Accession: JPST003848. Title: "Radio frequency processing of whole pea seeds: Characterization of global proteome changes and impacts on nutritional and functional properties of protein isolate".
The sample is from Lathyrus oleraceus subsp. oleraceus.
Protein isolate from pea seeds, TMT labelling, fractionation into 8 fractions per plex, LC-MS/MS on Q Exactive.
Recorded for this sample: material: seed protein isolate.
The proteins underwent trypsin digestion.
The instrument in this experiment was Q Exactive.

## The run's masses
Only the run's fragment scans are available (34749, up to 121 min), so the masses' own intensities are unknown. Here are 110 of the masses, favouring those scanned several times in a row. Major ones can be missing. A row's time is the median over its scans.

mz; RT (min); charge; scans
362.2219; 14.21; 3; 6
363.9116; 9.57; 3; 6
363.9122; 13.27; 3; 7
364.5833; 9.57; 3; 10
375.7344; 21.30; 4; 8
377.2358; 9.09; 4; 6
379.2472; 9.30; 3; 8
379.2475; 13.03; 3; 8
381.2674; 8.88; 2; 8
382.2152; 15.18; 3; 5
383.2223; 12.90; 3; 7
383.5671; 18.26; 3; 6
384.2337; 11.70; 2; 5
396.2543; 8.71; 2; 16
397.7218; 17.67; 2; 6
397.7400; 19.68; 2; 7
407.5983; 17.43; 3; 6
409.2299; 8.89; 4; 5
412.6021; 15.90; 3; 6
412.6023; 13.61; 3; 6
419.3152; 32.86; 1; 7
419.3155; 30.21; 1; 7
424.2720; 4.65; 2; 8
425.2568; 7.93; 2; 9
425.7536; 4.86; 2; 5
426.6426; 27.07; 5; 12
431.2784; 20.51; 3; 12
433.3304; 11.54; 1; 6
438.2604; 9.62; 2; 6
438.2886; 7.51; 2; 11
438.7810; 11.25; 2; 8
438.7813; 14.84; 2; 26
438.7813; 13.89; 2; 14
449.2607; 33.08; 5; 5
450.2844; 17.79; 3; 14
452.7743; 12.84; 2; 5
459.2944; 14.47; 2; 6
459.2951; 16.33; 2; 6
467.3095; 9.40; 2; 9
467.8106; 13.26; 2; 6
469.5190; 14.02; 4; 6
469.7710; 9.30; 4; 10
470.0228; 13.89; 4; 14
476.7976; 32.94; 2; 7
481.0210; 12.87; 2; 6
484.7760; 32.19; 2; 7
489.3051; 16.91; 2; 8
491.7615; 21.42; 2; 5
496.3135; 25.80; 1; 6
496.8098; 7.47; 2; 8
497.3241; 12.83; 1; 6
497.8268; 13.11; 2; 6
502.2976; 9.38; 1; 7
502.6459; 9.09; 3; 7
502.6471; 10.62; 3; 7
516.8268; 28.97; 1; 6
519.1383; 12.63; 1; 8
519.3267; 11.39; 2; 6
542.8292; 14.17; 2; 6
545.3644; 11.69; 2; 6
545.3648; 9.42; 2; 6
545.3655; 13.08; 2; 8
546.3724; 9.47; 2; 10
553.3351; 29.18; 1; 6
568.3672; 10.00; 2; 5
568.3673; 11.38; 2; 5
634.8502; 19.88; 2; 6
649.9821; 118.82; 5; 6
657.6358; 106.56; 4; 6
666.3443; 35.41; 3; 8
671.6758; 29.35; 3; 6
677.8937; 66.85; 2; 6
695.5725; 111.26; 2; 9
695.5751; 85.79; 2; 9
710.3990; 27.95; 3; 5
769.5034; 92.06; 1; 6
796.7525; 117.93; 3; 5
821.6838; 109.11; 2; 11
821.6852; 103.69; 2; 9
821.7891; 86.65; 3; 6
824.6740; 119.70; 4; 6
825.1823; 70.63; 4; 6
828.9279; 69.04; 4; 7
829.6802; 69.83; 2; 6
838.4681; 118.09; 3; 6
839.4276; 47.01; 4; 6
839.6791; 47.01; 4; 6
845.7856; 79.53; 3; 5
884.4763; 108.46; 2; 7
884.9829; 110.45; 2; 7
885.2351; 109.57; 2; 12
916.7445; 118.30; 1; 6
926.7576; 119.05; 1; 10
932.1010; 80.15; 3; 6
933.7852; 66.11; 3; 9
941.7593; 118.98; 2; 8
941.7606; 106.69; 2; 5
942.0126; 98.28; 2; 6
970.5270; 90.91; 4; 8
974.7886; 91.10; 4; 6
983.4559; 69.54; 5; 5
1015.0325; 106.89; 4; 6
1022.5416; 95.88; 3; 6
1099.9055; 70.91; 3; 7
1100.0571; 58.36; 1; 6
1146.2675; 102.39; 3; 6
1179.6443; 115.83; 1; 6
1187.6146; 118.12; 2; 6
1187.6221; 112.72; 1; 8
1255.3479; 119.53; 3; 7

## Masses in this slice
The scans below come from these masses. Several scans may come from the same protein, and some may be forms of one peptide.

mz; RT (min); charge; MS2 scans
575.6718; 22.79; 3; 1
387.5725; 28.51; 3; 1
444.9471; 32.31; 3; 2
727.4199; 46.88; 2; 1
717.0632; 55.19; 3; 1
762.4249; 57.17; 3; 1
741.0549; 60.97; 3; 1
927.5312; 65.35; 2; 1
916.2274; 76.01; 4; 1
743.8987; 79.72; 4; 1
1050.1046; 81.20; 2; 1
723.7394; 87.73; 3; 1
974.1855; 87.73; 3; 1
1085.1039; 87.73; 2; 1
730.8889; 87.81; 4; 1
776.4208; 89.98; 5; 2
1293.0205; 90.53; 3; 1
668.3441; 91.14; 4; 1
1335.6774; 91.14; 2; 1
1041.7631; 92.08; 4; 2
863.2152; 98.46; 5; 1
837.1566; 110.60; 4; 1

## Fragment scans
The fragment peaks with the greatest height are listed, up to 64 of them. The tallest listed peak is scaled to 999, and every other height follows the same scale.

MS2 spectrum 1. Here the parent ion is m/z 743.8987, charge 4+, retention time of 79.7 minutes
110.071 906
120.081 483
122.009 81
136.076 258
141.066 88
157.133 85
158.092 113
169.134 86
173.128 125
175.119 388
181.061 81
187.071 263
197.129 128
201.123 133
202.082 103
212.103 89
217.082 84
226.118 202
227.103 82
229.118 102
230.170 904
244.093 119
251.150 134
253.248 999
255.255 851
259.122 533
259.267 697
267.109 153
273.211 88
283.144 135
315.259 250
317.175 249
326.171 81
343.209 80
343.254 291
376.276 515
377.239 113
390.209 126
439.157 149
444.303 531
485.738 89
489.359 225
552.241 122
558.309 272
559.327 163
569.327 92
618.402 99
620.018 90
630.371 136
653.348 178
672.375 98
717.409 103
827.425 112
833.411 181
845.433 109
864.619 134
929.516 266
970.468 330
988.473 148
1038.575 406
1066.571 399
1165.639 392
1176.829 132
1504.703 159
Possible peptides: unknown

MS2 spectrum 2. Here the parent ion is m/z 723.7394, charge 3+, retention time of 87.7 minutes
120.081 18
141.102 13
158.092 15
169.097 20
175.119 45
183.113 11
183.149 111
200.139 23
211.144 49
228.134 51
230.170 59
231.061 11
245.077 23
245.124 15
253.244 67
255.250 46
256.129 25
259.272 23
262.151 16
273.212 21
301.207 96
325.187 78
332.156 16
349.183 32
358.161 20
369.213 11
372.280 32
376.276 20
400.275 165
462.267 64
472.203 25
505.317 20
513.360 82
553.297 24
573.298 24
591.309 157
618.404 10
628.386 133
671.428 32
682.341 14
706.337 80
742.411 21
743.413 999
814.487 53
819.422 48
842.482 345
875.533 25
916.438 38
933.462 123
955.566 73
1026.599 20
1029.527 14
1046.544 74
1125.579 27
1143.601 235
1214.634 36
Possible peptides: {"[TMT6plex]-AVIDDVLAPLNLDEISSR": "99%"}
From: Peptide chain release factor 1 (KIW84_041984, A0A9D5AQ11)
Peak identities:
120.081 18 unassigned
141.102 13 int AP-CO
158.092 15 y1-NH3
169.097 20 int AP
175.119 45 y1
183.113 11 unassigned
183.149 111 int PL-CO
200.139 23 int LN-CO
211.144 49 int PL
228.134 51 int LN
230.170 59 tag ion
231.061 11 int DD
245.077 23 int DE
245.124 15 y2-NH3
253.244 67 unassigned
255.250 46 unassigned
256.129 25 unassigned
259.272 23 unassigned
262.151 16 y2
273.212 21 a1
301.207 96 b1
325.187 78 int PLN
332.156 16 y3-NH3
349.183 32 y3
358.161 20 int LDE
369.213 11 unassigned
372.280 32 a2
376.276 20 unassigned
400.275 165 b2
462.267 64 y4
472.203 25 int NLDE
505.317 20 unassigned
513.360 82 b3
553.297 24 int PLNLD
573.298 24 y5-H2O
591.309 157 y5
618.404 10 unassigned
628.386 133 b4
671.428 32 unassigned
682.341 14 int PLNLDE
706.337 80 y6
742.411 21 unassigned
743.413 999 b5
814.487 53 a6
819.422 48 y7
842.482 345 b6
875.533 25 unassigned
916.438 38 y8-NH3
933.462 123 y8
955.566 73 b7
1026.599 20 b8
1029.527 14 y9-NH3
1046.544 74 y9
1125.579 27 unassigned
1143.601 235 y10
1214.634 36 y11

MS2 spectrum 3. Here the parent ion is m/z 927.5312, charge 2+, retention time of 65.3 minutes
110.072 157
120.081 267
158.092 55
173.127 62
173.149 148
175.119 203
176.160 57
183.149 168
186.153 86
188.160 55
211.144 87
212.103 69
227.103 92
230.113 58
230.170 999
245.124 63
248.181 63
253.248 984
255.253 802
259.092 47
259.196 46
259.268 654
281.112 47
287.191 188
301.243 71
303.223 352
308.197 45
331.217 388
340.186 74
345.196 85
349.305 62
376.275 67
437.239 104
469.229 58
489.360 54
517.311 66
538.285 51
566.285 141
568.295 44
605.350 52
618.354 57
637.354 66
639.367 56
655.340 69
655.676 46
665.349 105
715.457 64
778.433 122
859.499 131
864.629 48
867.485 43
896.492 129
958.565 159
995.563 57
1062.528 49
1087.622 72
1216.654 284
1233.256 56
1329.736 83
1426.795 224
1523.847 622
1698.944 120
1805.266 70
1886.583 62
Possible peptides: {"[TMT6plex]-TPPIEEVIQTGVVSR": "99%"}
From: Importin subunit alpha (KIW84_064111, A0A9D5A8N7)
Peak identities:
110.072 157 unassigned
120.081 267 unassigned
158.092 55 y1-NH3
173.127 62 unassigned
173.149 148 unassigned
175.119 203 y1
176.160 57 unassigned
183.149 168 unassigned
186.153 86 unassigned
188.160 55 unassigned
211.144 87 unassigned
212.103 69 unassigned
227.103 92 unassigned
230.113 58 unassigned
230.170 999 tag ion
245.124 63 y2-NH3
248.181 63 unassigned
253.248 984 unassigned
255.253 802 unassigned
259.092 47 unassigned
259.196 46 unassigned
259.268 654 unassigned
281.112 47 unassigned
287.191 188 unassigned
301.243 71 unassigned
303.223 352 a1
308.197 45 int PPI
331.217 388 b1
340.186 74 int PIE
345.196 85 unassigned
349.305 62 unassigned
376.275 67 unassigned
437.239 104 int PPIE
469.229 58 int PIEE
489.360 54 unassigned
517.311 66 y5
538.285 51 unassigned
566.285 141 int PPIEE
568.295 44 int PIEEV
605.350 52 unassigned
618.354 57 y6
637.354 66 unassigned
639.367 56 unassigned
655.340 69 unassigned
655.676 46 unassigned
665.349 105 int PPIEEV
715.457 64 unassigned
778.433 122 unassigned
859.499 131 y8
864.629 48 unassigned
867.485 43 unassigned
896.492 129 b6
958.565 159 y9
995.563 57 b7
1062.528 49 unassigned
1087.622 72 y10
1216.654 284 y11
1233.256 56 unassigned
1329.736 83 y12
1426.795 224 y13
1523.847 622 y14
1698.944 120 unassigned
1805.266 70 unassigned
1886.583 62 unassigned

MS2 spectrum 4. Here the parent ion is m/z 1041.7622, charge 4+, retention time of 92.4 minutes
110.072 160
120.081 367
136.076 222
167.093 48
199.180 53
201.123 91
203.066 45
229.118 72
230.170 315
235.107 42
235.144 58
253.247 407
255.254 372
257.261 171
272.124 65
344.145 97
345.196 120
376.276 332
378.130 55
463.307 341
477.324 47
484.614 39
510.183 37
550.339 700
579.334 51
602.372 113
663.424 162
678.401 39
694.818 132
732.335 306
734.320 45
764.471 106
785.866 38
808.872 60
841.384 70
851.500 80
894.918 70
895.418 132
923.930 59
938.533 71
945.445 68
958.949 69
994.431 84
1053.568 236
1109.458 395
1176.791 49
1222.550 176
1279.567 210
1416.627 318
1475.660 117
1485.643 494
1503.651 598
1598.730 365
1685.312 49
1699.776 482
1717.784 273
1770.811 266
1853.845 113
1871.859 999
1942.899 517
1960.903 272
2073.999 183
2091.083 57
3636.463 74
Possible peptides: {"[TMT6plex]-DASNDFDDIGHSITATALLDDFYVGDIDSSTISSK[TMT6plex]": "99%"}
From: Cytochrome b5 heme-binding domain-containing protein (KIW84_076507, A0A9D4VWP6)
Peak identities:
110.072 160 imm H
120.081 367 imm F
136.076 222 imm Y
167.093 48 unassigned
199.180 53 unassigned
201.123 91 int SI
203.066 45 int DS
229.118 72 int DI
230.170 315 tag ion
235.107 42 unassigned
235.144 58 unassigned
253.247 407 unassigned
255.254 372 unassigned
257.261 171 unassigned
272.124 65 int VGD
344.145 97 int DDI
345.196 120 b1
376.276 332 y1
378.130 55 int DFD
463.307 341 y2
477.324 47 unassigned
484.614 39 unassigned
510.183 37 unassigned
550.339 700 y3
579.334 51 unassigned
602.372 113 unassigned
663.424 162 y4
678.401 39 unassigned
694.818 132 unassigned
732.335 306 b5
734.320 45 unassigned
764.471 106 y5
785.866 38 unassigned
808.872 60 b13++
841.384 70 unassigned
851.500 80 y6
894.918 70 b15++
895.418 132 b15++ isotope
923.930 59 unassigned
938.533 71 y7
945.445 68 b16++
958.949 69 unassigned
994.431 84 b7
1053.568 236 y8
1109.458 395 b8
1176.791 49 unassigned
1222.550 176 b9
1279.567 210 b10
1416.627 318 b11
1475.660 117 a12
1485.643 494 b12-H2O
1503.651 598 b12
1598.730 365 b13-H2O
1685.312 49 unassigned
1699.776 482 b14-H2O
1717.784 273 b14
1770.811 266 b15-H2O
1853.845 113 unassigned
1871.859 999 b16-H2O
1942.899 517 b17-H2O
1960.903 272 b17
2073.999 183 b18
2091.083 57 unassigned
3636.463 74 unassigned

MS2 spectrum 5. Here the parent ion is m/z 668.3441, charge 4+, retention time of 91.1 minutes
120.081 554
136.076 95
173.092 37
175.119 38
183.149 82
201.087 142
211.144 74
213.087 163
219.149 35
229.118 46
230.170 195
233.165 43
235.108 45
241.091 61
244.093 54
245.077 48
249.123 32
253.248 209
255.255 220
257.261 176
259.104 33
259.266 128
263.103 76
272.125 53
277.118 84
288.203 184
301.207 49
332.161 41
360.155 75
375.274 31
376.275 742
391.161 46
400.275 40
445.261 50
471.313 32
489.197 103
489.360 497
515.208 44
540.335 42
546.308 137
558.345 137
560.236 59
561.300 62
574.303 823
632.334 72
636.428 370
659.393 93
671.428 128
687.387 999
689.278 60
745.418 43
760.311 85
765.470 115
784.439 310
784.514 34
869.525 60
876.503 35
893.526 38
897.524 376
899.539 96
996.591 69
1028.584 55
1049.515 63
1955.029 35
Possible peptides: {"[TMT6plex]-AVASLIDEYFSNGDVDLAASDLR": "99%"}
From: Peptide chain release factor 1 (KIW84_041984, A0A9D5AQ11)
Peak identities:
120.081 554 imm F
136.076 95 imm Y
173.092 37 unassigned
175.119 38 y1
183.149 82 unassigned
201.087 142 unassigned
211.144 74 unassigned
213.087 163 unassigned
219.149 35 unassigned
229.118 46 unassigned
230.170 195 tag ion
233.165 43 unassigned
235.108 45 unassigned
241.091 61 unassigned
244.093 54 unassigned
245.077 48 unassigned
249.123 32 unassigned
253.248 209 unassigned
255.255 220 unassigned
257.261 176 unassigned
259.104 33 unassigned
259.266 128 unassigned
263.103 76 unassigned
272.125 53 unassigned
277.118 84 unassigned
288.203 184 y2
301.207 49 b1
332.161 41 unassigned
360.155 75 unassigned
375.274 31 unassigned
376.275 742 unassigned
391.161 46 unassigned
400.275 40 b2
445.261 50 unassigned
471.313 32 b3
489.197 103 unassigned
489.360 497 unassigned
515.208 44 unassigned
540.335 42 b4-H2O
546.308 137 unassigned
558.345 137 b4
560.236 59 unassigned
561.300 62 y5
574.303 823 unassigned
632.334 72 y6
636.428 370 unassigned
659.393 93 unassigned
671.428 128 b5
687.387 999 unassigned
689.278 60 unassigned
745.418 43 y7
760.311 85 unassigned
765.470 115 unassigned
784.439 310 unassigned
784.514 34 b6
869.525 60 unassigned
876.503 35 unassigned
893.526 38 unassigned
897.524 376 unassigned
899.539 96 b7
996.591 69 unassigned
1028.584 55 b8
1049.515 63 unassigned
1955.029 35 unassigned
Probable second peptide in the scan: [TMT6plex]-ASGELPLVGNSAPDFEAEAVFDQEFIK[TMT6plex] [z=5] - y1 376.275, b3 445.261, y2 489.360, b4 574.303, y3 636.428, b5 687.387, y4 765.470, b6 784.439, y5 893.526, b7 897.524, b8 996.591

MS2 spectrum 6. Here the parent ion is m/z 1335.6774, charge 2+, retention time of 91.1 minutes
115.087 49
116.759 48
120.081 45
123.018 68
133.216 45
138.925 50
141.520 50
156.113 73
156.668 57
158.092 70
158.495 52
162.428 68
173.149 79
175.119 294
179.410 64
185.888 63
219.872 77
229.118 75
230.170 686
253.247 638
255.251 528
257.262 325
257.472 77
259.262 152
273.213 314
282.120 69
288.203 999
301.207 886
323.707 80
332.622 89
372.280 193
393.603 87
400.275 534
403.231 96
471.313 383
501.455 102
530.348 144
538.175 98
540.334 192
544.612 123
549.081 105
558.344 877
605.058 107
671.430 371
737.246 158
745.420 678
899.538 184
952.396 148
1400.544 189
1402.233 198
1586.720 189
The same neutral mass as scan 5, at another charge and at about the same time. The peaks in common include that scan's b2, b3, b4, b5, b7, y1, y2 and y7.
Possible peptides: {"[TMT6plex]-AVASLIDEYFSNGDVDLAASDLR": "90%"}
From: Peptide chain release factor 1 (KIW84_041984, A0A9D5AQ11)
Peak identities:
115.087 49 unassigned
116.759 48 unassigned
120.081 45 imm F
123.018 68 unassigned
133.216 45 unassigned
138.925 50 unassigned
141.520 50 unassigned
156.113 73 unassigned
156.668 57 unassigned
158.092 70 y1-NH3
158.495 52 unassigned
162.428 68 unassigned
173.149 79 unassigned
175.119 294 y1
179.410 64 unassigned
185.888 63 unassigned
219.872 77 unassigned
229.118 75 int ID
230.170 686 tag ion
253.247 638 unassigned
255.251 528 unassigned
257.262 325 unassigned
257.472 77 unassigned
259.262 152 unassigned
273.213 314 a1
282.120 69 unassigned
288.203 999 y2
301.207 886 b1
323.707 80 unassigned
332.622 89 unassigned
372.280 193 a2
393.603 87 unassigned
400.275 534 b2
403.231 96 y3
471.313 383 b3
501.455 102 unassigned
530.348 144 a4
538.175 98 unassigned
540.334 192 b4-H2O
544.612 123 unassigned
549.081 105 unassigned
558.344 877 b4
605.058 107 unassigned
671.430 371 b5
737.246 158 unassigned
745.420 678 y7
899.538 184 b7
952.396 148 unassigned
1400.544 189 unassigned
1402.233 198 unassigned
1586.720 189 unassigned

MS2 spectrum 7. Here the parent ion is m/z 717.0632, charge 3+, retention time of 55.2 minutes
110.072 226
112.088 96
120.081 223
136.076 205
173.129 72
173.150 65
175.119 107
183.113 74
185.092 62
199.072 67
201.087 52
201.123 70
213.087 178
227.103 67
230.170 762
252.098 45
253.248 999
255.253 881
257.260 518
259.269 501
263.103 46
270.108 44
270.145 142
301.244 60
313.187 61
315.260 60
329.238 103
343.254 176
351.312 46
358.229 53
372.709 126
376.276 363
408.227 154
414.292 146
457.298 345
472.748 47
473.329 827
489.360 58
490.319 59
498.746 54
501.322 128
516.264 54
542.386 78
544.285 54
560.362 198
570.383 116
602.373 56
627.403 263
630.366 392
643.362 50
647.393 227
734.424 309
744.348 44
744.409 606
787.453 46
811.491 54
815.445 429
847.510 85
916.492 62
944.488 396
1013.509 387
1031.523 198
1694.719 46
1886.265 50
Possible peptides: {"[TMT6plex]-IASENAESLSALSSSPK[TMT6plex]": "99%"}
From: Peptide chain release factor 1 (KIW84_041984, A0A9D5AQ11)
Peak identities:
110.072 226 unassigned
112.088 96 unassigned
120.081 223 unassigned
136.076 205 unassigned
173.129 72 unassigned
173.150 65 unassigned
175.119 107 unassigned
183.113 74 unassigned
185.092 62 unassigned
199.072 67 unassigned
201.087 52 unassigned
201.123 70 unassigned
213.087 178 unassigned
227.103 67 unassigned
230.170 762 tag ion
252.098 45 unassigned
253.248 999 unassigned
255.253 881 unassigned
257.260 518 unassigned
259.269 501 unassigned
263.103 46 unassigned
270.108 44 unassigned
270.145 142 unassigned
301.244 60 unassigned
313.187 61 unassigned
315.260 60 a1
329.238 103 unassigned
343.254 176 b1
351.312 46 unassigned
358.229 53 unassigned
372.709 126 unassigned
376.276 363 y1
408.227 154 unassigned
414.292 146 b2
457.298 345 unassigned
472.748 47 unassigned
473.329 827 y2
489.360 58 unassigned
490.319 59 unassigned
498.746 54 unassigned
501.322 128 b3
516.264 54 unassigned
542.386 78 unassigned
544.285 54 unassigned
560.362 198 y3
570.383 116 unassigned
602.373 56 a4
627.403 263 unassigned
630.366 392 b4
643.362 50 unassigned
647.393 227 y4
734.424 309 y5
744.348 44 unassigned
744.409 606 b5
787.453 46 a6
811.491 54 unassigned
815.445 429 b6
847.510 85 y6
916.492 62 a7
944.488 396 b7
1013.509 387 b8-H2O
1031.523 198 b8
1694.719 46 unassigned
1886.265 50 unassigned

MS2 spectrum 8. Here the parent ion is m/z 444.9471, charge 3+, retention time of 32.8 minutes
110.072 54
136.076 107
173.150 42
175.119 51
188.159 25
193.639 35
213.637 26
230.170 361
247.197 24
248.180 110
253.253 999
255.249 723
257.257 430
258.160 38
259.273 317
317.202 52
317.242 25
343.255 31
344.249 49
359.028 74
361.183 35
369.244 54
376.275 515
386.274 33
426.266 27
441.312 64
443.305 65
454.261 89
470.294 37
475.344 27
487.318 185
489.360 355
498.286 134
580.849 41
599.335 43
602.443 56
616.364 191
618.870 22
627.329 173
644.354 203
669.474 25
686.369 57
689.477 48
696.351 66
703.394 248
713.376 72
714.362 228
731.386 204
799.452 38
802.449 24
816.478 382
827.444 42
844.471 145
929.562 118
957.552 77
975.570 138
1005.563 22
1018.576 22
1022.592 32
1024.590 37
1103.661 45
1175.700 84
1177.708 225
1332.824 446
Possible peptides: {"[TMT6plex]-REESLLK[TMT6plex]": "99%"}
From: Importin subunit alpha (KIW84_064111, A0A9D5A8N7)
Peak identities:
110.072 54 unassigned
136.076 107 unassigned
173.150 42 unassigned
175.119 51 unassigned
188.159 25 unassigned
193.639 35 b1++
213.637 26 unassigned
230.170 361 tag ion
247.197 24 unassigned
248.180 110 unassigned
253.253 999 unassigned
255.249 723 unassigned
257.257 430 unassigned
258.160 38 b2++
259.273 317 unassigned
317.202 52 unassigned
317.242 25 unassigned
343.255 31 unassigned
344.249 49 unassigned
359.028 74 unassigned
361.183 35 unassigned
369.244 54 unassigned
376.275 515 y1
386.274 33 b1
426.266 27 unassigned
441.312 64 unassigned
443.305 65 unassigned
454.261 89 unassigned
470.294 37 unassigned
475.344 27 unassigned
487.318 185 a2
489.360 355 y2
498.286 134 b2-NH3
580.849 41 unassigned
599.335 43 unassigned
602.443 56 y3
616.364 191 a3
618.870 22 unassigned
627.329 173 b3-NH3
644.354 203 b3
669.474 25 unassigned
686.369 57 unassigned
689.477 48 y4
696.351 66 unassigned
703.394 248 a4
713.376 72 b4-H2O
714.362 228 b4-NH3
731.386 204 b4
799.452 38 unassigned
802.449 24 unassigned
816.478 382 a5
827.444 42 b5-NH3
844.471 145 b5
929.562 118 y6-H2O
957.552 77 b6
975.570 138 unassigned
1005.563 22 unassigned
1018.576 22 unassigned
1022.592 32 unassigned
1024.590 37 unassigned
1103.661 45 unassigned
1175.700 84 unassigned
1177.708 225 unassigned
1332.824 446 precursor

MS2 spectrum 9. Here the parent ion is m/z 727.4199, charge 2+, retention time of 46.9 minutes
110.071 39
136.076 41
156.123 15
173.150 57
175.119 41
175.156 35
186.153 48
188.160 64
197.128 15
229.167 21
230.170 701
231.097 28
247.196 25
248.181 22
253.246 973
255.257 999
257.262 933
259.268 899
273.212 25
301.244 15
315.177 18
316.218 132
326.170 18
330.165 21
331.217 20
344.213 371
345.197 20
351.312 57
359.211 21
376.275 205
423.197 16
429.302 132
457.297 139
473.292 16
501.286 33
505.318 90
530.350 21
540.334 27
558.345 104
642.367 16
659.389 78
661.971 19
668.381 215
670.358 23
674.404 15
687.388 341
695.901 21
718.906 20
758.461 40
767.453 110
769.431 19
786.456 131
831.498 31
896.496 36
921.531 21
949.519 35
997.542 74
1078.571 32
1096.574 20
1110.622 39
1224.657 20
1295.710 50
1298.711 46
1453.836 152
Possible peptides: {"[TMT6plex]-NLTEVYEK[TMT6plex]": "99%"}
From: Uncharacterized protein (KIW84_042216, A0A9D5ASS7)
Peak identities:
110.071 39 unassigned
136.076 41 imm Y
156.123 15 unassigned
173.150 57 unassigned
175.119 41 unassigned
175.156 35 unassigned
186.153 48 unassigned
188.160 64 unassigned
197.128 15 unassigned
229.167 21 unassigned
230.170 701 tag ion
231.097 28 unassigned
247.196 25 unassigned
248.181 22 unassigned
253.246 973 unassigned
255.257 999 unassigned
257.262 933 unassigned
259.268 899 unassigned
273.212 25 unassigned
301.244 15 unassigned
315.177 18 unassigned
316.218 132 a1
326.170 18 unassigned
330.165 21 int TEV
331.217 20 unassigned
344.213 371 b1
345.197 20 unassigned
351.312 57 unassigned
359.211 21 unassigned
376.275 205 y1
423.197 16 unassigned
429.302 132 a2
457.297 139 b2
473.292 16 unassigned
501.286 33 unassigned
505.318 90 y2
530.350 21 a3
540.334 27 b3-H2O
558.345 104 b3
642.367 16 unassigned
659.389 78 a4
661.971 19 unassigned
668.381 215 y3
670.358 23 b4-NH3
674.404 15 unassigned
687.388 341 b4
695.901 21 unassigned
718.906 20 precursor-NH3++
758.461 40 a5
767.453 110 y4
769.431 19 b5-NH3
786.456 131 b5
831.498 31 unassigned
896.496 36 y5
921.531 21 unassigned
949.519 35 b6
997.542 74 y6
1078.571 32 b7
1096.574 20 unassigned
1110.622 39 y7
1224.657 20 unassigned
1295.710 50 unassigned
1298.711 46 unassigned
1453.836 152 precursor

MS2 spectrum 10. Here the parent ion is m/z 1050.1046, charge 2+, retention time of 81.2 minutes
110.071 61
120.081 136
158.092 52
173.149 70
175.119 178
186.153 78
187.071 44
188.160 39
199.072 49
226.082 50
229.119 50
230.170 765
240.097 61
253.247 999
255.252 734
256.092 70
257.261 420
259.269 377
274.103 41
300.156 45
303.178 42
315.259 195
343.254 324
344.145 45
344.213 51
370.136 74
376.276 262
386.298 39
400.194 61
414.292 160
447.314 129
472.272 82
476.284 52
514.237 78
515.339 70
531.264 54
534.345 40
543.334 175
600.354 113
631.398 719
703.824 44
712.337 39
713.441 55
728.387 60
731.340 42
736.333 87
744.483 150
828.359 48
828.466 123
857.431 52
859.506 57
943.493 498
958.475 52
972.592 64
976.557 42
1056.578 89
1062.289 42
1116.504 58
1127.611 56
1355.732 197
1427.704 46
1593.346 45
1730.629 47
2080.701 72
Possible peptides: {"[TMT6plex]-LAEGLDDLALDIPSAK[TMT6plex]": "99%"}
From: Peptide chain release factor 1 (KIW84_041984, A0A9D5AQ11)
Peak identities:
110.071 61 unassigned
120.081 136 unassigned
158.092 52 unassigned
173.149 70 unassigned
175.119 178 unassigned
186.153 78 unassigned
187.071 44 unassigned
188.160 39 unassigned
199.072 49 unassigned
226.082 50 unassigned
229.119 50 unassigned
230.170 765 tag ion
240.097 61 unassigned
253.247 999 unassigned
255.252 734 unassigned
256.092 70 unassigned
257.261 420 unassigned
259.269 377 unassigned
274.103 41 unassigned
300.156 45 int EGL
303.178 42 unassigned
315.259 195 a1
343.254 324 b1
344.145 45 int LDD
344.213 51 unassigned
370.136 74 unassigned
376.276 262 y1
386.298 39 a2
400.194 61 unassigned
414.292 160 b2
447.314 129 y2
472.272 82 unassigned
476.284 52 unassigned
514.237 78 unassigned
515.339 70 a3
531.264 54 unassigned
534.345 40 y3
543.334 175 b3
600.354 113 b4
631.398 719 y4
703.824 44 unassigned
712.337 39 unassigned
713.441 55 b5
728.387 60 unassigned
731.340 42 unassigned
736.333 87 unassigned
744.483 150 y5
828.359 48 unassigned
828.466 123 b6
857.431 52 unassigned
859.506 57 y6
943.493 498 b7
958.475 52 unassigned
972.592 64 y7
976.557 42 unassigned
1056.578 89 b8
1062.289 42 unassigned
1116.504 58 unassigned
1127.611 56 b9
1355.732 197 b11
1427.704 46 unassigned
1593.346 45 unassigned
1730.629 47 unassigned
2080.701 72 unassigned

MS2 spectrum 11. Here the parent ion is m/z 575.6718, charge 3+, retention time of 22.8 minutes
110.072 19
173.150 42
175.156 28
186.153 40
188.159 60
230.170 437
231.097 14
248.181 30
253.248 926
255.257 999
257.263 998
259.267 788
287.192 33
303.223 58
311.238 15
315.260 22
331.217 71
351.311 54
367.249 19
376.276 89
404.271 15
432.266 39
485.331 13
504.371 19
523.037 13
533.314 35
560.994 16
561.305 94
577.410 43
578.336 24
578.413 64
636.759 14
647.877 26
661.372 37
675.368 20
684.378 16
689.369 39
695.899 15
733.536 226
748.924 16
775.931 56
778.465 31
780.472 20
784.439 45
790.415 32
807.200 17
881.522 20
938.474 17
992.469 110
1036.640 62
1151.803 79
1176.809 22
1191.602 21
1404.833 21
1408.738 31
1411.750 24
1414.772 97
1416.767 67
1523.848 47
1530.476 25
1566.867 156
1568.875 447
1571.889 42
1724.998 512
Possible peptides: {"[TMT6plex]-TTEQTSDK[TMT6plex]K[TMT6plex]": "90%"}
From: Uncharacterized protein (KIW84_042216, A0A9D5ASS7)
Peak identities:
110.072 19 unassigned
173.150 42 unassigned
175.156 28 unassigned
186.153 40 unassigned
188.159 60 unassigned
230.170 437 tag ion
231.097 14 unassigned
248.181 30 unassigned
253.248 926 unassigned
255.257 999 unassigned
257.263 998 unassigned
259.267 788 unassigned
287.192 33 unassigned
303.223 58 a1
311.238 15 unassigned
315.260 22 unassigned
331.217 71 b1
351.311 54 unassigned
367.249 19 unassigned
376.276 89 y1
404.271 15 a2
432.266 39 b2
485.331 13 unassigned
504.371 19 unassigned
523.037 13 unassigned
533.314 35 a3
560.994 16 unassigned
561.305 94 b3
577.410 43 unassigned
578.336 24 unassigned
578.413 64 unassigned
636.759 14 unassigned
647.877 26 unassigned
661.372 37 a4
675.368 20 b8++
684.378 16 unassigned
689.369 39 b4
695.899 15 unassigned
733.536 226 y2
748.924 16 unassigned
775.931 56 unassigned
778.465 31 unassigned
780.472 20 unassigned
784.439 45 unassigned
790.415 32 b5
807.200 17 unassigned
881.522 20 unassigned
938.474 17 unassigned
992.469 110 b7
1036.640 62 y5
1151.803 79 unassigned
1176.809 22 unassigned
1191.602 21 unassigned
1404.833 21 unassigned
1408.738 31 unassigned
1411.750 24 unassigned
1414.772 97 unassigned
1416.767 67 unassigned
1523.848 47 unassigned
1530.476 25 unassigned
1566.867 156 unassigned
1568.875 447 unassigned
1571.889 42 unassigned
1724.998 512 precursor

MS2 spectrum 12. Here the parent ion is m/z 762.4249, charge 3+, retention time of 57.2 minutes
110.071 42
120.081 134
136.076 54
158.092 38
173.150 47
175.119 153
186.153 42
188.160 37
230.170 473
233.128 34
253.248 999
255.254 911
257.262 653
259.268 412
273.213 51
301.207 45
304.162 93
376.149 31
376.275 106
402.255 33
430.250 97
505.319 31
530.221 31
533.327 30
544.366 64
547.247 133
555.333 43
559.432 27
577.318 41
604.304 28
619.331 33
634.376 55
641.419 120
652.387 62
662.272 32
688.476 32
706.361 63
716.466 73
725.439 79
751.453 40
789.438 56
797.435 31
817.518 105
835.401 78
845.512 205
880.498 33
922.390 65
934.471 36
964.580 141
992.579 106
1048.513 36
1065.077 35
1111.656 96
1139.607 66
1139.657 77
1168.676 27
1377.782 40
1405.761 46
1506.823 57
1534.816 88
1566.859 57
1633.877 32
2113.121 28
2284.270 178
Possible peptides: {"[TMT6plex]-AEFEEVNK[TMT6plex]EVFEK[TMT6plex]": "99%"}
From: Uncharacterized protein (KIW84_021645, A0A9D4Y8S3)
Peak identities:
110.071 42 unassigned
120.081 134 imm F
136.076 54 unassigned
158.092 38 unassigned
173.150 47 unassigned
175.119 153 unassigned
186.153 42 unassigned
188.160 37 unassigned
230.170 473 tag ion
233.128 34 unassigned
253.248 999 unassigned
255.254 911 unassigned
257.262 653 unassigned
259.268 412 unassigned
273.213 51 a1
301.207 45 b1
304.162 93 unassigned
376.149 31 unassigned
376.275 106 y1
402.255 33 a2
430.250 97 b2
505.319 31 y2
530.221 31 unassigned
533.327 30 unassigned
544.366 64 unassigned
547.247 133 unassigned
555.333 43 unassigned
559.432 27 unassigned
577.318 41 b3
604.304 28 unassigned
619.331 33 unassigned
634.376 55 y3-H2O
641.419 120 unassigned
652.387 62 y3
662.272 32 unassigned
688.476 32 unassigned
706.361 63 b4
716.466 73 unassigned
725.439 79 unassigned
751.453 40 y4
789.438 56 unassigned
797.435 31 unassigned
817.518 105 unassigned
835.401 78 b5
845.512 205 unassigned
880.498 33 y5
922.390 65 unassigned
934.471 36 b6
964.580 141 unassigned
992.579 106 unassigned
1048.513 36 b7
1065.077 35 unassigned
1111.656 96 unassigned
1139.607 66 unassigned
1139.657 77 unassigned
1168.676 27 unassigned
1377.782 40 a8
1405.761 46 b8
1506.823 57 a9
1534.816 88 b9
1566.859 57 unassigned
1633.877 32 b10
2113.121 28 unassigned
2284.270 178 unassigned

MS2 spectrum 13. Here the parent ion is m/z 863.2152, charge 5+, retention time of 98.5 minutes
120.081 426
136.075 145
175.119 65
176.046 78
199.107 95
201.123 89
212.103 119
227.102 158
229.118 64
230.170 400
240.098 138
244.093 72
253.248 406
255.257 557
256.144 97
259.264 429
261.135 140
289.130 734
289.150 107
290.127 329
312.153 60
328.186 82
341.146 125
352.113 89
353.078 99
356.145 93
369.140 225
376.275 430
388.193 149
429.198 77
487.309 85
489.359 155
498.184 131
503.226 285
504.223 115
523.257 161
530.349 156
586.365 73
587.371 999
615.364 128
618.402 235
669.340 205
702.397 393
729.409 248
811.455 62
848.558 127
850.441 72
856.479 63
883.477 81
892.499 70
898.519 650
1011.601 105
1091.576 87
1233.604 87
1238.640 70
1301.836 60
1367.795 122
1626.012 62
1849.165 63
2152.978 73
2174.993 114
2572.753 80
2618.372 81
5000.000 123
Possible peptides: unknown

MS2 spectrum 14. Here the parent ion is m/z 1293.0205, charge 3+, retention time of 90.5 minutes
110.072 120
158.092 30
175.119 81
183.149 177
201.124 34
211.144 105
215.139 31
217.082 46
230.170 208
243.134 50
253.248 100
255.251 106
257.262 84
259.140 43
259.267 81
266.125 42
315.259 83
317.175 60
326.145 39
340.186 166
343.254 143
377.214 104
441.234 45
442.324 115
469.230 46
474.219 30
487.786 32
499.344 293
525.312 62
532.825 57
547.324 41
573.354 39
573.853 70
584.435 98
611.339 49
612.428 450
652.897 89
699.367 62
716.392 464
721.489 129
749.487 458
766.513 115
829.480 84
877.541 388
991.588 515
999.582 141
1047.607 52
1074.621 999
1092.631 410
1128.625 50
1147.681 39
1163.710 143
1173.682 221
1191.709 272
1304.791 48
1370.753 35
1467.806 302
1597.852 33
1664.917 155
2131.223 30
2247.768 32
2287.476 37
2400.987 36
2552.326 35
Possible peptides: {"[TMT6plex]-IVGLHQNTVIGSTDITDTWEPLEEGLLPLETTR": "99%"}
From: DNA/RNA-binding protein Alba-like domain-containing protein (KIW84_052056, A0A9D5ABG8)
Peak identities:
110.072 120 imm H
158.092 30 y1-NH3
175.119 81 y1
183.149 177 int PL-CO
201.124 34 int TV
211.144 105 int PL
215.139 31 int IT
217.082 46 int TD
230.170 208 tag ion
243.134 50 int LE
253.248 100 unassigned
255.251 106 unassigned
257.262 84 unassigned
259.140 43 y2-NH3
259.267 81 unassigned
266.125 42 int HQ
315.259 83 a1
317.175 60 unassigned
326.145 39 unassigned
340.186 166 int EPL
343.254 143 b1
377.214 104 y3
441.234 45 int PLET
442.324 115 b2
469.230 46 int EPLE
474.219 30 unassigned
487.786 32 b7-NH3++
499.344 293 b3
525.312 62 unassigned
532.825 57 unassigned
547.324 41 unassigned
573.354 39 unassigned
573.853 70 unassigned
584.435 98 a4
611.339 49 unassigned
612.428 450 b4
652.897 89 b10++
699.367 62 y6-NH3
716.392 464 y6
721.489 129 a5
749.487 458 b5
766.513 115 unassigned
829.480 84 y7
877.541 388 b6
991.588 515 b7
999.582 141 y9
1047.607 52 unassigned
1074.621 999 b8-H2O
1092.631 410 b8
1128.625 50 y10
1147.681 39 unassigned
1163.710 143 a9
1173.682 221 unassigned
1191.709 272 b9
1304.791 48 b10
1370.753 35 y12
1467.806 302 y13
1597.852 33 unassigned
1664.917 155 b14
2131.223 30 unassigned
2247.768 32 unassigned
2287.476 37 unassigned
2400.987 36 unassigned
2552.326 35 unassigned

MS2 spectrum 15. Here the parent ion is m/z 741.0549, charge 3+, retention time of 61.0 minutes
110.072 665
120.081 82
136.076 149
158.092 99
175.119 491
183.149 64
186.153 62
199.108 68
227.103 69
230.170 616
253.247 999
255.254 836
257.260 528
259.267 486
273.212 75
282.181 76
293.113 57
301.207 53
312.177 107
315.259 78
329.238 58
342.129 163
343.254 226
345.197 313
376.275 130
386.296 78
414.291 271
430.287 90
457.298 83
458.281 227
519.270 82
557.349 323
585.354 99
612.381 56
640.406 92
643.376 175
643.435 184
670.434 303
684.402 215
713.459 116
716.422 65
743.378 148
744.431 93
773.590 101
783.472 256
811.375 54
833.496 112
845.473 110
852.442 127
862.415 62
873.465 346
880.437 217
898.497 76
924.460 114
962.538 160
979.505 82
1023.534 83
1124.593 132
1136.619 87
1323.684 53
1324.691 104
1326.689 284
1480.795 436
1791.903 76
Possible peptides: {"[TMT6plex]-LWNTEHSPEDVPLALDR": "98%"}
From: NADPH-dependent aldo-keto reductase (KIW84_043342, A0A9D4XDK1)
Peak identities:
110.072 665 imm H
120.081 82 unassigned
136.076 149 unassigned
158.092 99 y1-NH3
175.119 491 y1
183.149 64 unassigned
186.153 62 unassigned
199.108 68 unassigned
227.103 69 unassigned
230.170 616 tag ion
253.247 999 unassigned
255.254 836 unassigned
257.260 528 unassigned
259.267 486 unassigned
273.212 75 unassigned
282.181 76 int PLA
293.113 57 unassigned
301.207 53 unassigned
312.177 107 unassigned
315.259 78 a1
329.238 58 unassigned
342.129 163 int PED
343.254 226 b1
345.197 313 unassigned
376.275 130 unassigned
386.296 78 unassigned
414.291 271 unassigned
430.287 90 unassigned
457.298 83 unassigned
458.281 227 unassigned
519.270 82 unassigned
557.349 323 unassigned
585.354 99 unassigned
612.381 56 unassigned
640.406 92 unassigned
643.376 175 b3
643.435 184 unassigned
670.434 303 unassigned
684.402 215 y6
713.459 116 unassigned
716.422 65 unassigned
743.378 148 unassigned
744.431 93 b4
773.590 101 unassigned
783.472 256 y7
811.375 54 unassigned
833.496 112 unassigned
845.473 110 a5
852.442 127 unassigned
862.415 62 unassigned
873.465 346 b5
880.437 217 unassigned
898.497 76 y8
924.460 114 unassigned
962.538 160 unassigned
979.505 82 unassigned
1023.534 83 unassigned
1124.593 132 y10
1136.619 87 unassigned
1323.684 53 unassigned
1324.691 104 unassigned
1326.689 284 unassigned
1480.795 436 unassigned
1791.903 76 unassigned
Probable second peptide in the scan: [TMT6plex]-DLVIYEMNVR [z=2] - b2 458.281, y4 519.270, b3 557.349, b4 670.434, y6 811.375, b5 833.496, y7 924.460, b6 962.538, y8 1023.534, y9 1136.619

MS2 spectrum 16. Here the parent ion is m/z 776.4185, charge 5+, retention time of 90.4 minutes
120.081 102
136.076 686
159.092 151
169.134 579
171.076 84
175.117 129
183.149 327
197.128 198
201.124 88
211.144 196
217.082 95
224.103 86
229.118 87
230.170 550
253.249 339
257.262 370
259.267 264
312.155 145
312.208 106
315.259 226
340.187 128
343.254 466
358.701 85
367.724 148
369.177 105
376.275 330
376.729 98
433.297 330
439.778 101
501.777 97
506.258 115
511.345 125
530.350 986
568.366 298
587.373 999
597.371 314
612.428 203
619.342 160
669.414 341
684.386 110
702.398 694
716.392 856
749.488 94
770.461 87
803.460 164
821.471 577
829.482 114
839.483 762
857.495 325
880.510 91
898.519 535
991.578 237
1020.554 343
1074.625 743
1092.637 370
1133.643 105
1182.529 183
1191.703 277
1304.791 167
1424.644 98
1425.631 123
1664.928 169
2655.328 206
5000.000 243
Possible peptides: {"[TMT6plex]-IVGLHQNTVIGSTDITDTWEPLEEGLLPLETTR selected as M+1": "90%"}
From: DNA/RNA-binding protein Alba-like domain-containing protein (KIW84_052056, A0A9D5ABG8)
Peak identities:
120.081 102 unassigned
136.076 686 unassigned
159.092 151 imm W
169.134 579 unassigned
171.076 84 unassigned
175.117 129 y1
183.149 327 unassigned
197.128 198 unassigned
201.124 88 unassigned
211.144 196 unassigned
217.082 95 unassigned
224.103 86 unassigned
229.118 87 unassigned
230.170 550 tag ion
253.249 339 unassigned
257.262 370 unassigned
259.267 264 unassigned
312.155 145 unassigned
312.208 106 unassigned
315.259 226 a1
340.187 128 int EPL
343.254 466 b1
358.701 85 y6++
367.724 148 unassigned
369.177 105 unassigned
376.275 330 unassigned
376.729 98 unassigned
433.297 330 unassigned
439.778 101 unassigned
501.777 97 unassigned
506.258 115 y4
511.345 125 unassigned
530.350 986 unassigned
568.366 298 unassigned
587.373 999 unassigned
597.371 314 unassigned
612.428 203 b4
619.342 160 y5
669.414 341 unassigned
684.386 110 unassigned
702.398 694 unassigned
716.392 856 y6
749.488 94 b5
770.461 87 unassigned
803.460 164 unassigned
821.471 577 unassigned
829.482 114 y7
839.483 762 unassigned
857.495 325 unassigned
880.510 91 b15-H2O++
898.519 535 unassigned
991.578 237 b7
1020.554 343 unassigned
1074.625 743 b8-H2O
1092.637 370 b8
1133.643 105 unassigned
1182.529 183 unassigned
1191.703 277 b9
1304.791 167 b10
1424.644 98 unassigned
1425.631 123 unassigned
1664.928 169 b14
2655.328 206 unassigned
5000.000 243 unassigned

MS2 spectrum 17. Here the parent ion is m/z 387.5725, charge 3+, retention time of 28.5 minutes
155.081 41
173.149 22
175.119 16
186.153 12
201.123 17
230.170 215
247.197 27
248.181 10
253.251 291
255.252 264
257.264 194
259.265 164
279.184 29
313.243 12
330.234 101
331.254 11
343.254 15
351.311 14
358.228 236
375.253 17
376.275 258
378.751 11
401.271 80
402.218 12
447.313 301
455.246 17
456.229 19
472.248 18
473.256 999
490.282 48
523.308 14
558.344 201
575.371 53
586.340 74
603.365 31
Possible peptides: {"[TMT6plex]-QDAAVAK[TMT6plex]": "75%", "other": "25%"}
From: Integrase catalytic domain-containing protein (KIW84_062710, A0A9D5A5W9), if the peptide is right
Peak identities:
155.081 41 unassigned
173.149 22 unassigned
175.119 16 unassigned
186.153 12 unassigned
201.123 17 unassigned
230.170 215 tag ion
247.197 27 unassigned
248.181 10 unassigned
253.251 291 unassigned
255.252 264 unassigned
257.264 194 unassigned
259.265 164 unassigned
279.184 29 unassigned
313.243 12 unassigned
330.234 101 a1
331.254 11 unassigned
343.254 15 unassigned
351.311 14 unassigned
358.228 236 b1
375.253 17 unassigned
376.275 258 y1
378.751 11 unassigned
401.271 80 unassigned
402.218 12 unassigned
447.313 301 y2
455.246 17 b2-H2O
456.229 19 b2-NH3
472.248 18 unassigned
473.256 999 b2
490.282 48 unassigned
523.308 14 unassigned
558.344 201 unassigned
575.371 53 unassigned
586.340 74 unassigned
603.365 31 unassigned

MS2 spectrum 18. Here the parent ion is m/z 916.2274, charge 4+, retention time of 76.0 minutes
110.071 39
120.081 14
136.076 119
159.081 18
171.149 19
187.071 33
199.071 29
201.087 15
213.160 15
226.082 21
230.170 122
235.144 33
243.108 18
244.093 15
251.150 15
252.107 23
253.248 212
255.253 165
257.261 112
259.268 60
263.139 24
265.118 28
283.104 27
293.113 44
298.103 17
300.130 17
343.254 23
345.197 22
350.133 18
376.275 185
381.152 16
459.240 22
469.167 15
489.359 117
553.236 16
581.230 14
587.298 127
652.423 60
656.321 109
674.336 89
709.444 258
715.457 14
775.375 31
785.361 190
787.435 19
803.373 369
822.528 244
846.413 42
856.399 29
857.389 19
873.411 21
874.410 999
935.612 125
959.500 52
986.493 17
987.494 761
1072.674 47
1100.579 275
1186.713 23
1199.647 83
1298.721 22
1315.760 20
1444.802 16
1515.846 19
Possible peptides: {"[TMT6plex]-DNQSEALIVVYEGEGNQAAEENHLLGYLK[TMT6plex]": "99%"}
From: Uncharacterized protein (KIW84_021645, A0A9D4Y8S3)
Peak identities:
110.071 39 imm H
120.081 14 unassigned
136.076 119 imm Y
159.081 18 unassigned
171.149 19 unassigned
187.071 33 int EG
199.071 29 unassigned
201.087 15 int EA
213.160 15 int IV
226.082 21 int EN-H2O
230.170 122 tag ion
235.144 33 int VY-CO
243.108 18 int NQ
244.093 15 int EN
251.150 15 int HL
252.107 23 int NH
253.248 212 unassigned
255.253 165 unassigned
257.261 112 unassigned
259.268 60 unassigned
263.139 24 int VY
265.118 28 int YE-CO
283.104 27 unassigned
293.113 44 int YE
298.103 17 unassigned
300.130 17 int GNQ
343.254 23 unassigned
345.197 22 b1
350.133 18 int YEG
376.275 185 y1
381.152 16 int ENH
459.240 22 b2
469.167 15 unassigned
489.359 117 y2
553.236 16 unassigned
581.230 14 unassigned
587.298 127 b3
652.423 60 y3
656.321 109 b4-H2O
674.336 89 b4
709.444 258 y4
715.457 14 unassigned
775.375 31 a5
785.361 190 b5-H2O
787.435 19 unassigned
803.373 369 b5
822.528 244 y5
846.413 42 a6
856.399 29 b6-H2O
857.389 19 b6-NH3
873.411 21 unassigned
874.410 999 b6
935.612 125 y6
959.500 52 a7
986.493 17 unassigned
987.494 761 b7
1072.674 47 y7
1100.579 275 b8
1186.713 23 y8
1199.647 83 b9
1298.721 22 b10
1315.760 20 y9
1444.802 16 y10
1515.846 19 y11

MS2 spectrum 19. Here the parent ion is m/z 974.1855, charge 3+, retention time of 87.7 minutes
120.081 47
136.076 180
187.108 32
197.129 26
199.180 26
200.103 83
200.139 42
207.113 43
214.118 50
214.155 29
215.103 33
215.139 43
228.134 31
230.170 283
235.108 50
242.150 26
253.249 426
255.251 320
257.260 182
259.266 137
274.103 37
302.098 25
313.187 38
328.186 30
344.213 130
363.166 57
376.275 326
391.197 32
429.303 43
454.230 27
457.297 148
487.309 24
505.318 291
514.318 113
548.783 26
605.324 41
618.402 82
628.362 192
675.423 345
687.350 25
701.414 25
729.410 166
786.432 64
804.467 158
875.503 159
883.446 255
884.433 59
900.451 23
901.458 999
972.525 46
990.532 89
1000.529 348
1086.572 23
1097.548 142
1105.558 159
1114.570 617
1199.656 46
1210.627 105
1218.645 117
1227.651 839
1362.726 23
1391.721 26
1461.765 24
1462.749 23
Possible peptides: {"[TMT6plex]-NIGNTGDVNLYAQLIDDAEGLEK[TMT6plex]": "99%"}
From: Importin subunit alpha (KIW84_064111, A0A9D5A8N7)
Peak identities:
120.081 47 unassigned
136.076 180 imm Y
187.108 32 int DV-CO
197.129 26 unassigned
199.180 26 unassigned
200.103 83 int AQ
200.139 42 int NL-CO
207.113 43 int YA-CO
214.118 50 int VN
214.155 29 int QL-CO
215.103 33 int DV
215.139 43 unassigned
228.134 31 int NL
230.170 283 tag ion
235.108 50 int YA
242.150 26 int QL
253.249 426 unassigned
255.251 320 unassigned
257.260 182 unassigned
259.266 137 unassigned
274.103 37 int TGD
302.098 25 int DDA
313.187 38 int AQL
328.186 30 unassigned
344.213 130 b1
363.166 57 int YAQ
376.275 326 y1
391.197 32 int NLY
429.303 43 a2
454.230 27 unassigned
457.297 148 b2
487.309 24 y2-H2O
505.318 291 y2
514.318 113 b3
548.783 26 unassigned
605.324 41 unassigned
618.402 82 y3
628.362 192 b4
675.423 345 y4
687.350 25 unassigned
701.414 25 a5
729.410 166 b5
786.432 64 b6
804.467 158 y5
875.503 159 y6
883.446 255 b7-H2O
884.433 59 b7-NH3
900.451 23 unassigned
901.458 999 b7
972.525 46 y7-H2O
990.532 89 y7
1000.529 348 b8
1086.572 23 a9
1097.548 142 b9-NH3
1105.558 159 y8
1114.570 617 b9
1199.656 46 a10
1210.627 105 b10-NH3
1218.645 117 y9
1227.651 839 b10
1362.726 23 unassigned
1391.721 26 unassigned
1461.765 24 b12
1462.749 23 unassigned

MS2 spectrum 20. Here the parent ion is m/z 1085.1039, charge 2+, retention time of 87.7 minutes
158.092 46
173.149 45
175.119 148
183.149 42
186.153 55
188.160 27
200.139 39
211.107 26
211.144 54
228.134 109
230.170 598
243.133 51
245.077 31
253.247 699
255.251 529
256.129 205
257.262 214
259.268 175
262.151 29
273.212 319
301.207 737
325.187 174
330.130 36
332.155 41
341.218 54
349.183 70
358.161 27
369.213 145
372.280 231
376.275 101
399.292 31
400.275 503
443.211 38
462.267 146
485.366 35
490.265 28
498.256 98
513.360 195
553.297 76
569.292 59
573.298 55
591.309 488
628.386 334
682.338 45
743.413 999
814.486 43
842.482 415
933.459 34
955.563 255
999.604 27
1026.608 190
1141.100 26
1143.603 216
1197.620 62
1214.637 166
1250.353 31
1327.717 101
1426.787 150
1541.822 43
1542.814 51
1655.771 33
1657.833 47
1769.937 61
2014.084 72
Same neutral mass as scan 2, at another charge and at about the same time. Recurring here: scan 2's y1, y2, y3, y4, y5, y8, y10 and y11.
Possible peptides: {"[TMT6plex]-AVIDDVLAPLNLDEISSR": "99%"}
From: Peptide chain release factor 1 (KIW84_041984, A0A9D5AQ11)
Peak identities:
158.092 46 y1-NH3
173.149 45 unassigned
175.119 148 y1
183.149 42 int PL-CO
186.153 55 unassigned
188.160 27 unassigned
200.139 39 int LN-CO
211.107 26 unassigned
211.144 54 int PL
228.134 109 int LN
230.170 598 tag ion
243.133 51 int EI
245.077 31 int DE
253.247 699 unassigned
255.251 529 unassigned
256.129 205 unassigned
257.262 214 unassigned
259.268 175 unassigned
262.151 29 y2
273.212 319 a1
301.207 737 b1
325.187 174 int PLN
330.130 36 int DDV
332.155 41 y3-NH3
341.218 54 int LNL
349.183 70 y3
358.161 27 int LDE
369.213 145 unassigned
372.280 231 a2
376.275 101 unassigned
399.292 31 unassigned
400.275 503 b2
443.211 38 int VIDD
462.267 146 y4
485.366 35 a3
490.265 28 unassigned
498.256 98 unassigned
513.360 195 b3
553.297 76 int PLNLD
569.292 59 unassigned
573.298 55 y5-H2O
591.309 488 y5
628.386 334 b4
682.338 45 int PLNLDE
743.413 999 b5
814.486 43 a6
842.482 415 b6
933.459 34 y8
955.563 255 b7
999.604 27 unassigned
1026.608 190 b8
1141.100 26 unassigned
1143.603 216 y10
1197.620 62 y11-NH3
1214.637 166 y11
1250.353 31 unassigned
1327.717 101 y12
1426.787 150 y13
1541.822 43 y14
1542.814 51 y14 isotope
1655.771 33 unassigned
1657.833 47 unassigned
1769.937 61 y16
2014.084 72 unassigned

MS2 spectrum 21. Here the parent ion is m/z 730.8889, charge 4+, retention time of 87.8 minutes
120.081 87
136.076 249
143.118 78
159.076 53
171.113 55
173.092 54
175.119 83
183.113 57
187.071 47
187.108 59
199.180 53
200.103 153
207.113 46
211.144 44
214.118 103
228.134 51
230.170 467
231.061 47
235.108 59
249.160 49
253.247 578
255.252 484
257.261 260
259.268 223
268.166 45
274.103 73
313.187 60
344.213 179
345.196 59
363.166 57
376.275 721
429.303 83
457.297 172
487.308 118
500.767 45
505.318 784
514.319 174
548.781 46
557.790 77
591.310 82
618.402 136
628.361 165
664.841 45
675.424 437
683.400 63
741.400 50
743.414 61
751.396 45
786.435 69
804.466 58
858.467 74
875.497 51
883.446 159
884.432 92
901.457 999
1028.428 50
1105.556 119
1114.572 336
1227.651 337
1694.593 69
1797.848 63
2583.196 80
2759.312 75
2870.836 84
The same neutral mass as scan 19, in a different charge state and at about the same time. Shared peaks include scan 19's b10, y1, y2, y3, y4, y5, y6 and y8.
Possible peptides: {"[TMT6plex]-NIGNTGDVNLYAQLIDDAEGLEK[TMT6plex]": "99%"}
From: Importin subunit alpha (KIW84_064111, A0A9D5A8N7)
Peak identities:
120.081 87 unassigned
136.076 249 imm Y
143.118 78 int IG-CO
159.076 53 int TG
171.113 55 int IG
173.092 54 unassigned
175.119 83 unassigned
183.113 57 unassigned
187.071 47 int DA
187.108 59 unassigned
199.180 53 unassigned
200.103 153 int AQ
207.113 46 int YA-CO
211.144 44 unassigned
214.118 103 int VN
228.134 51 int NL
230.170 467 tag ion
231.061 47 int DD
235.108 59 int YA
249.160 49 unassigned
253.247 578 unassigned
255.252 484 unassigned
257.261 260 unassigned
259.268 223 unassigned
268.166 45 unassigned
274.103 73 int TGD
313.187 60 int AQL
344.213 179 b1
345.196 59 unassigned
363.166 57 int YAQ
376.275 721 y1
429.303 83 a2
457.297 172 b2
487.308 118 y2-H2O
500.767 45 unassigned
505.318 784 y2
514.319 174 b3
548.781 46 unassigned
557.790 77 unassigned
591.310 82 unassigned
618.402 136 y3
628.361 165 b4
664.841 45 unassigned
675.424 437 y4
683.400 63 unassigned
741.400 50 unassigned
743.414 61 unassigned
751.396 45 unassigned
786.435 69 b6
804.466 58 y5
858.467 74 unassigned
875.497 51 y6
883.446 159 b7-H2O
884.432 92 b7-NH3
901.457 999 b7
1028.428 50 unassigned
1105.556 119 y8
1114.572 336 b9
1227.651 337 b10
1694.593 69 unassigned
1797.848 63 unassigned
2583.196 80 unassigned
2759.312 75 unassigned
2870.836 84 unassigned

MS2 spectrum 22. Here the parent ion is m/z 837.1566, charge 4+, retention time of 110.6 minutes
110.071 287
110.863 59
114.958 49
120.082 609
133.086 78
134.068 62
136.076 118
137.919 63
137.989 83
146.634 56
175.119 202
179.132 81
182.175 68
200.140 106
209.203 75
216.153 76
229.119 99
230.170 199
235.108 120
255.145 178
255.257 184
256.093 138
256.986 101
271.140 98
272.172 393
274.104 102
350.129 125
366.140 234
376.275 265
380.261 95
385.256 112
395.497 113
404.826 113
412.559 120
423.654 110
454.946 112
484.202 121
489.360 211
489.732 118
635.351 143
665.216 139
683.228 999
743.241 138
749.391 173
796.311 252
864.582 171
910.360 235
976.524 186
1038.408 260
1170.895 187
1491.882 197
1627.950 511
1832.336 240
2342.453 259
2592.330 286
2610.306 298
Possible peptides: {"[Acetyl]-ADHSDDLNQLLDSALDDFQTLNLNSYLPR": "90%"}
From: Uncharacterized protein (KIW84_042216, A0A9D5ASS7)
Peak identities:
110.071 287 imm H
110.863 59 unassigned
114.958 49 unassigned
120.082 609 imm F
133.086 78 unassigned
134.068 62 unassigned
136.076 118 imm Y
137.919 63 unassigned
137.989 83 unassigned
146.634 56 unassigned
175.119 202 y1
179.132 81 unassigned
182.175 68 unassigned
200.140 106 unassigned
209.203 75 unassigned
216.153 76 unassigned
229.119 99 int DL
230.170 199 unassigned
235.108 120 unassigned
255.145 178 y2-NH3
255.257 184 unassigned
256.093 138 int DSA-H2O
256.986 101 unassigned
271.140 98 unassigned
272.172 393 y2
274.104 102 int DSA
350.129 125 unassigned
366.140 234 b3
376.275 265 unassigned
380.261 95 unassigned
385.256 112 y3
395.497 113 unassigned
404.826 113 unassigned
412.559 120 unassigned
423.654 110 unassigned
454.946 112 unassigned
484.202 121 unassigned
489.360 211 unassigned
489.732 118 unassigned
635.351 143 y5
665.216 139 b6-H2O
683.228 999 b6
743.241 138 unassigned
749.391 173 y6
796.311 252 b7
864.582 171 unassigned
910.360 235 b8
976.524 186 y8
1038.408 260 b9
1170.895 187 unassigned
1491.882 197 unassigned
1627.950 511 unassigned
1832.336 240 unassigned
2342.453 259 unassigned
2592.330 286 unassigned
2610.306 298 unassigned

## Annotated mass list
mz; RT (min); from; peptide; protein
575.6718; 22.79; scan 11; [TMT6plex]-TTEQTSDK[TMT6plex]K[TMT6plex]; Uncharacterized protein (A0A9D5ASS7)
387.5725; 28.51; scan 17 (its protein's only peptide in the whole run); [TMT6plex]-QDAAVAK[TMT6plex] (uncertain); Integrase catalytic domain-containing protein (A0A9D5A5W9), if the peptide is right (rests on one peptide)
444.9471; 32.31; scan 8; [TMT6plex]-REESLLK[TMT6plex]; Importin subunit alpha (A0A9D5A8N7)
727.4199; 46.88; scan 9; [TMT6plex]-NLTEVYEK[TMT6plex]; Uncharacterized protein (A0A9D5ASS7)
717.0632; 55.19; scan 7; [TMT6plex]-IASENAESLSALSSSPK[TMT6plex]; Peptide chain release factor 1 (A0A9D5AQ11)
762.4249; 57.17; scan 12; [TMT6plex]-AEFEEVNK[TMT6plex]EVFEK[TMT6plex]; Uncharacterized protein (A0A9D4Y8S3)
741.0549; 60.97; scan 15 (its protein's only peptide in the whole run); [TMT6plex]-LWNTEHSPEDVPLALDR; NADPH-dependent aldo-keto reductase (A0A9D4XDK1) (rests on one peptide)
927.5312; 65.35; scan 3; [TMT6plex]-TPPIEEVIQTGVVSR; Importin subunit alpha (A0A9D5A8N7)
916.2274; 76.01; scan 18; [TMT6plex]-DNQSEALIVVYEGEGNQAAEENHLLGYLK[TMT6plex]; Uncharacterized protein (A0A9D4Y8S3)
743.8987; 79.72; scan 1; not assigned; -
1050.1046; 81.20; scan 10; [TMT6plex]-LAEGLDDLALDIPSAK[TMT6plex]; Peptide chain release factor 1 (A0A9D5AQ11)
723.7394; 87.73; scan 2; [TMT6plex]-AVIDDVLAPLNLDEISSR; Peptide chain release factor 1 (A0A9D5AQ11)
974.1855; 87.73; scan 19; [TMT6plex]-NIGNTGDVNLYAQLIDDAEGLEK[TMT6plex]; Importin subunit alpha (A0A9D5A8N7)
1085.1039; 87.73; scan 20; [TMT6plex]-AVIDDVLAPLNLDEISSR; Peptide chain release factor 1 (A0A9D5AQ11)
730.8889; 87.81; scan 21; [TMT6plex]-NIGNTGDVNLYAQLIDDAEGLEK[TMT6plex]; Importin subunit alpha (A0A9D5A8N7)
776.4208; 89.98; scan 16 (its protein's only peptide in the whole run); [TMT6plex]-IVGLHQNTVIGSTDITDTWEPLEEGLLPLETTR selected as M+1; DNA/RNA-binding protein Alba-like domain-containing protein (A0A9D5ABG8) (rests on one peptide)
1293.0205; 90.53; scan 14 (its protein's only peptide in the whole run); [TMT6plex]-IVGLHQNTVIGSTDITDTWEPLEEGLLPLETTR; DNA/RNA-binding protein Alba-like domain-containing protein (A0A9D5ABG8) (rests on one peptide)
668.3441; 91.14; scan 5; [TMT6plex]-AVASLIDEYFSNGDVDLAASDLR; Peptide chain release factor 1 (A0A9D5AQ11)
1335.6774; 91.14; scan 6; [TMT6plex]-AVASLIDEYFSNGDVDLAASDLR; Peptide chain release factor 1 (A0A9D5AQ11)
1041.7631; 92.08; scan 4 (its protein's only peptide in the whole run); [TMT6plex]-DASNDFDDIGHSITATALLDDFYVGDIDSSTISSK[TMT6plex]; Cytochrome b5 heme-binding domain-containing protein (A0A9D4VWP6) (rests on one peptide)
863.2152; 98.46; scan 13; not assigned; -
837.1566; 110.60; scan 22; [Acetyl]-ADHSDDLNQLLDSALDDFQTLNLNSYLPR; Uncharacterized protein (A0A9D5ASS7)

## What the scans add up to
- Scans 2, 5, 6, 7, 10 and 20: 4 peptides of Peptide chain release factor 1 (KIW84_041984, A0A9D5AQ11). These scans cover residues 18-34, 128-150, 368-383 and 527-544 of its 705 residues.
- Scans 3, 8, 19 and 21: 3 peptides of Importin subunit alpha (KIW84_064111, A0A9D5A8N7). These scans cover residues 43-49, 106-120 and 449-471 of its 532 residues.
- Scans 9, 11 and 22: 3 peptides of Uncharacterized protein (KIW84_042216, A0A9D5ASS7). These scans cover residues 2-39 and 185-192 of its 248 residues.
- Scans 12 and 18: 2 peptides of Uncharacterized protein (KIW84_021645, A0A9D4Y8S3). These scans cover residues 40-52 and 174-202 of its 281 residues.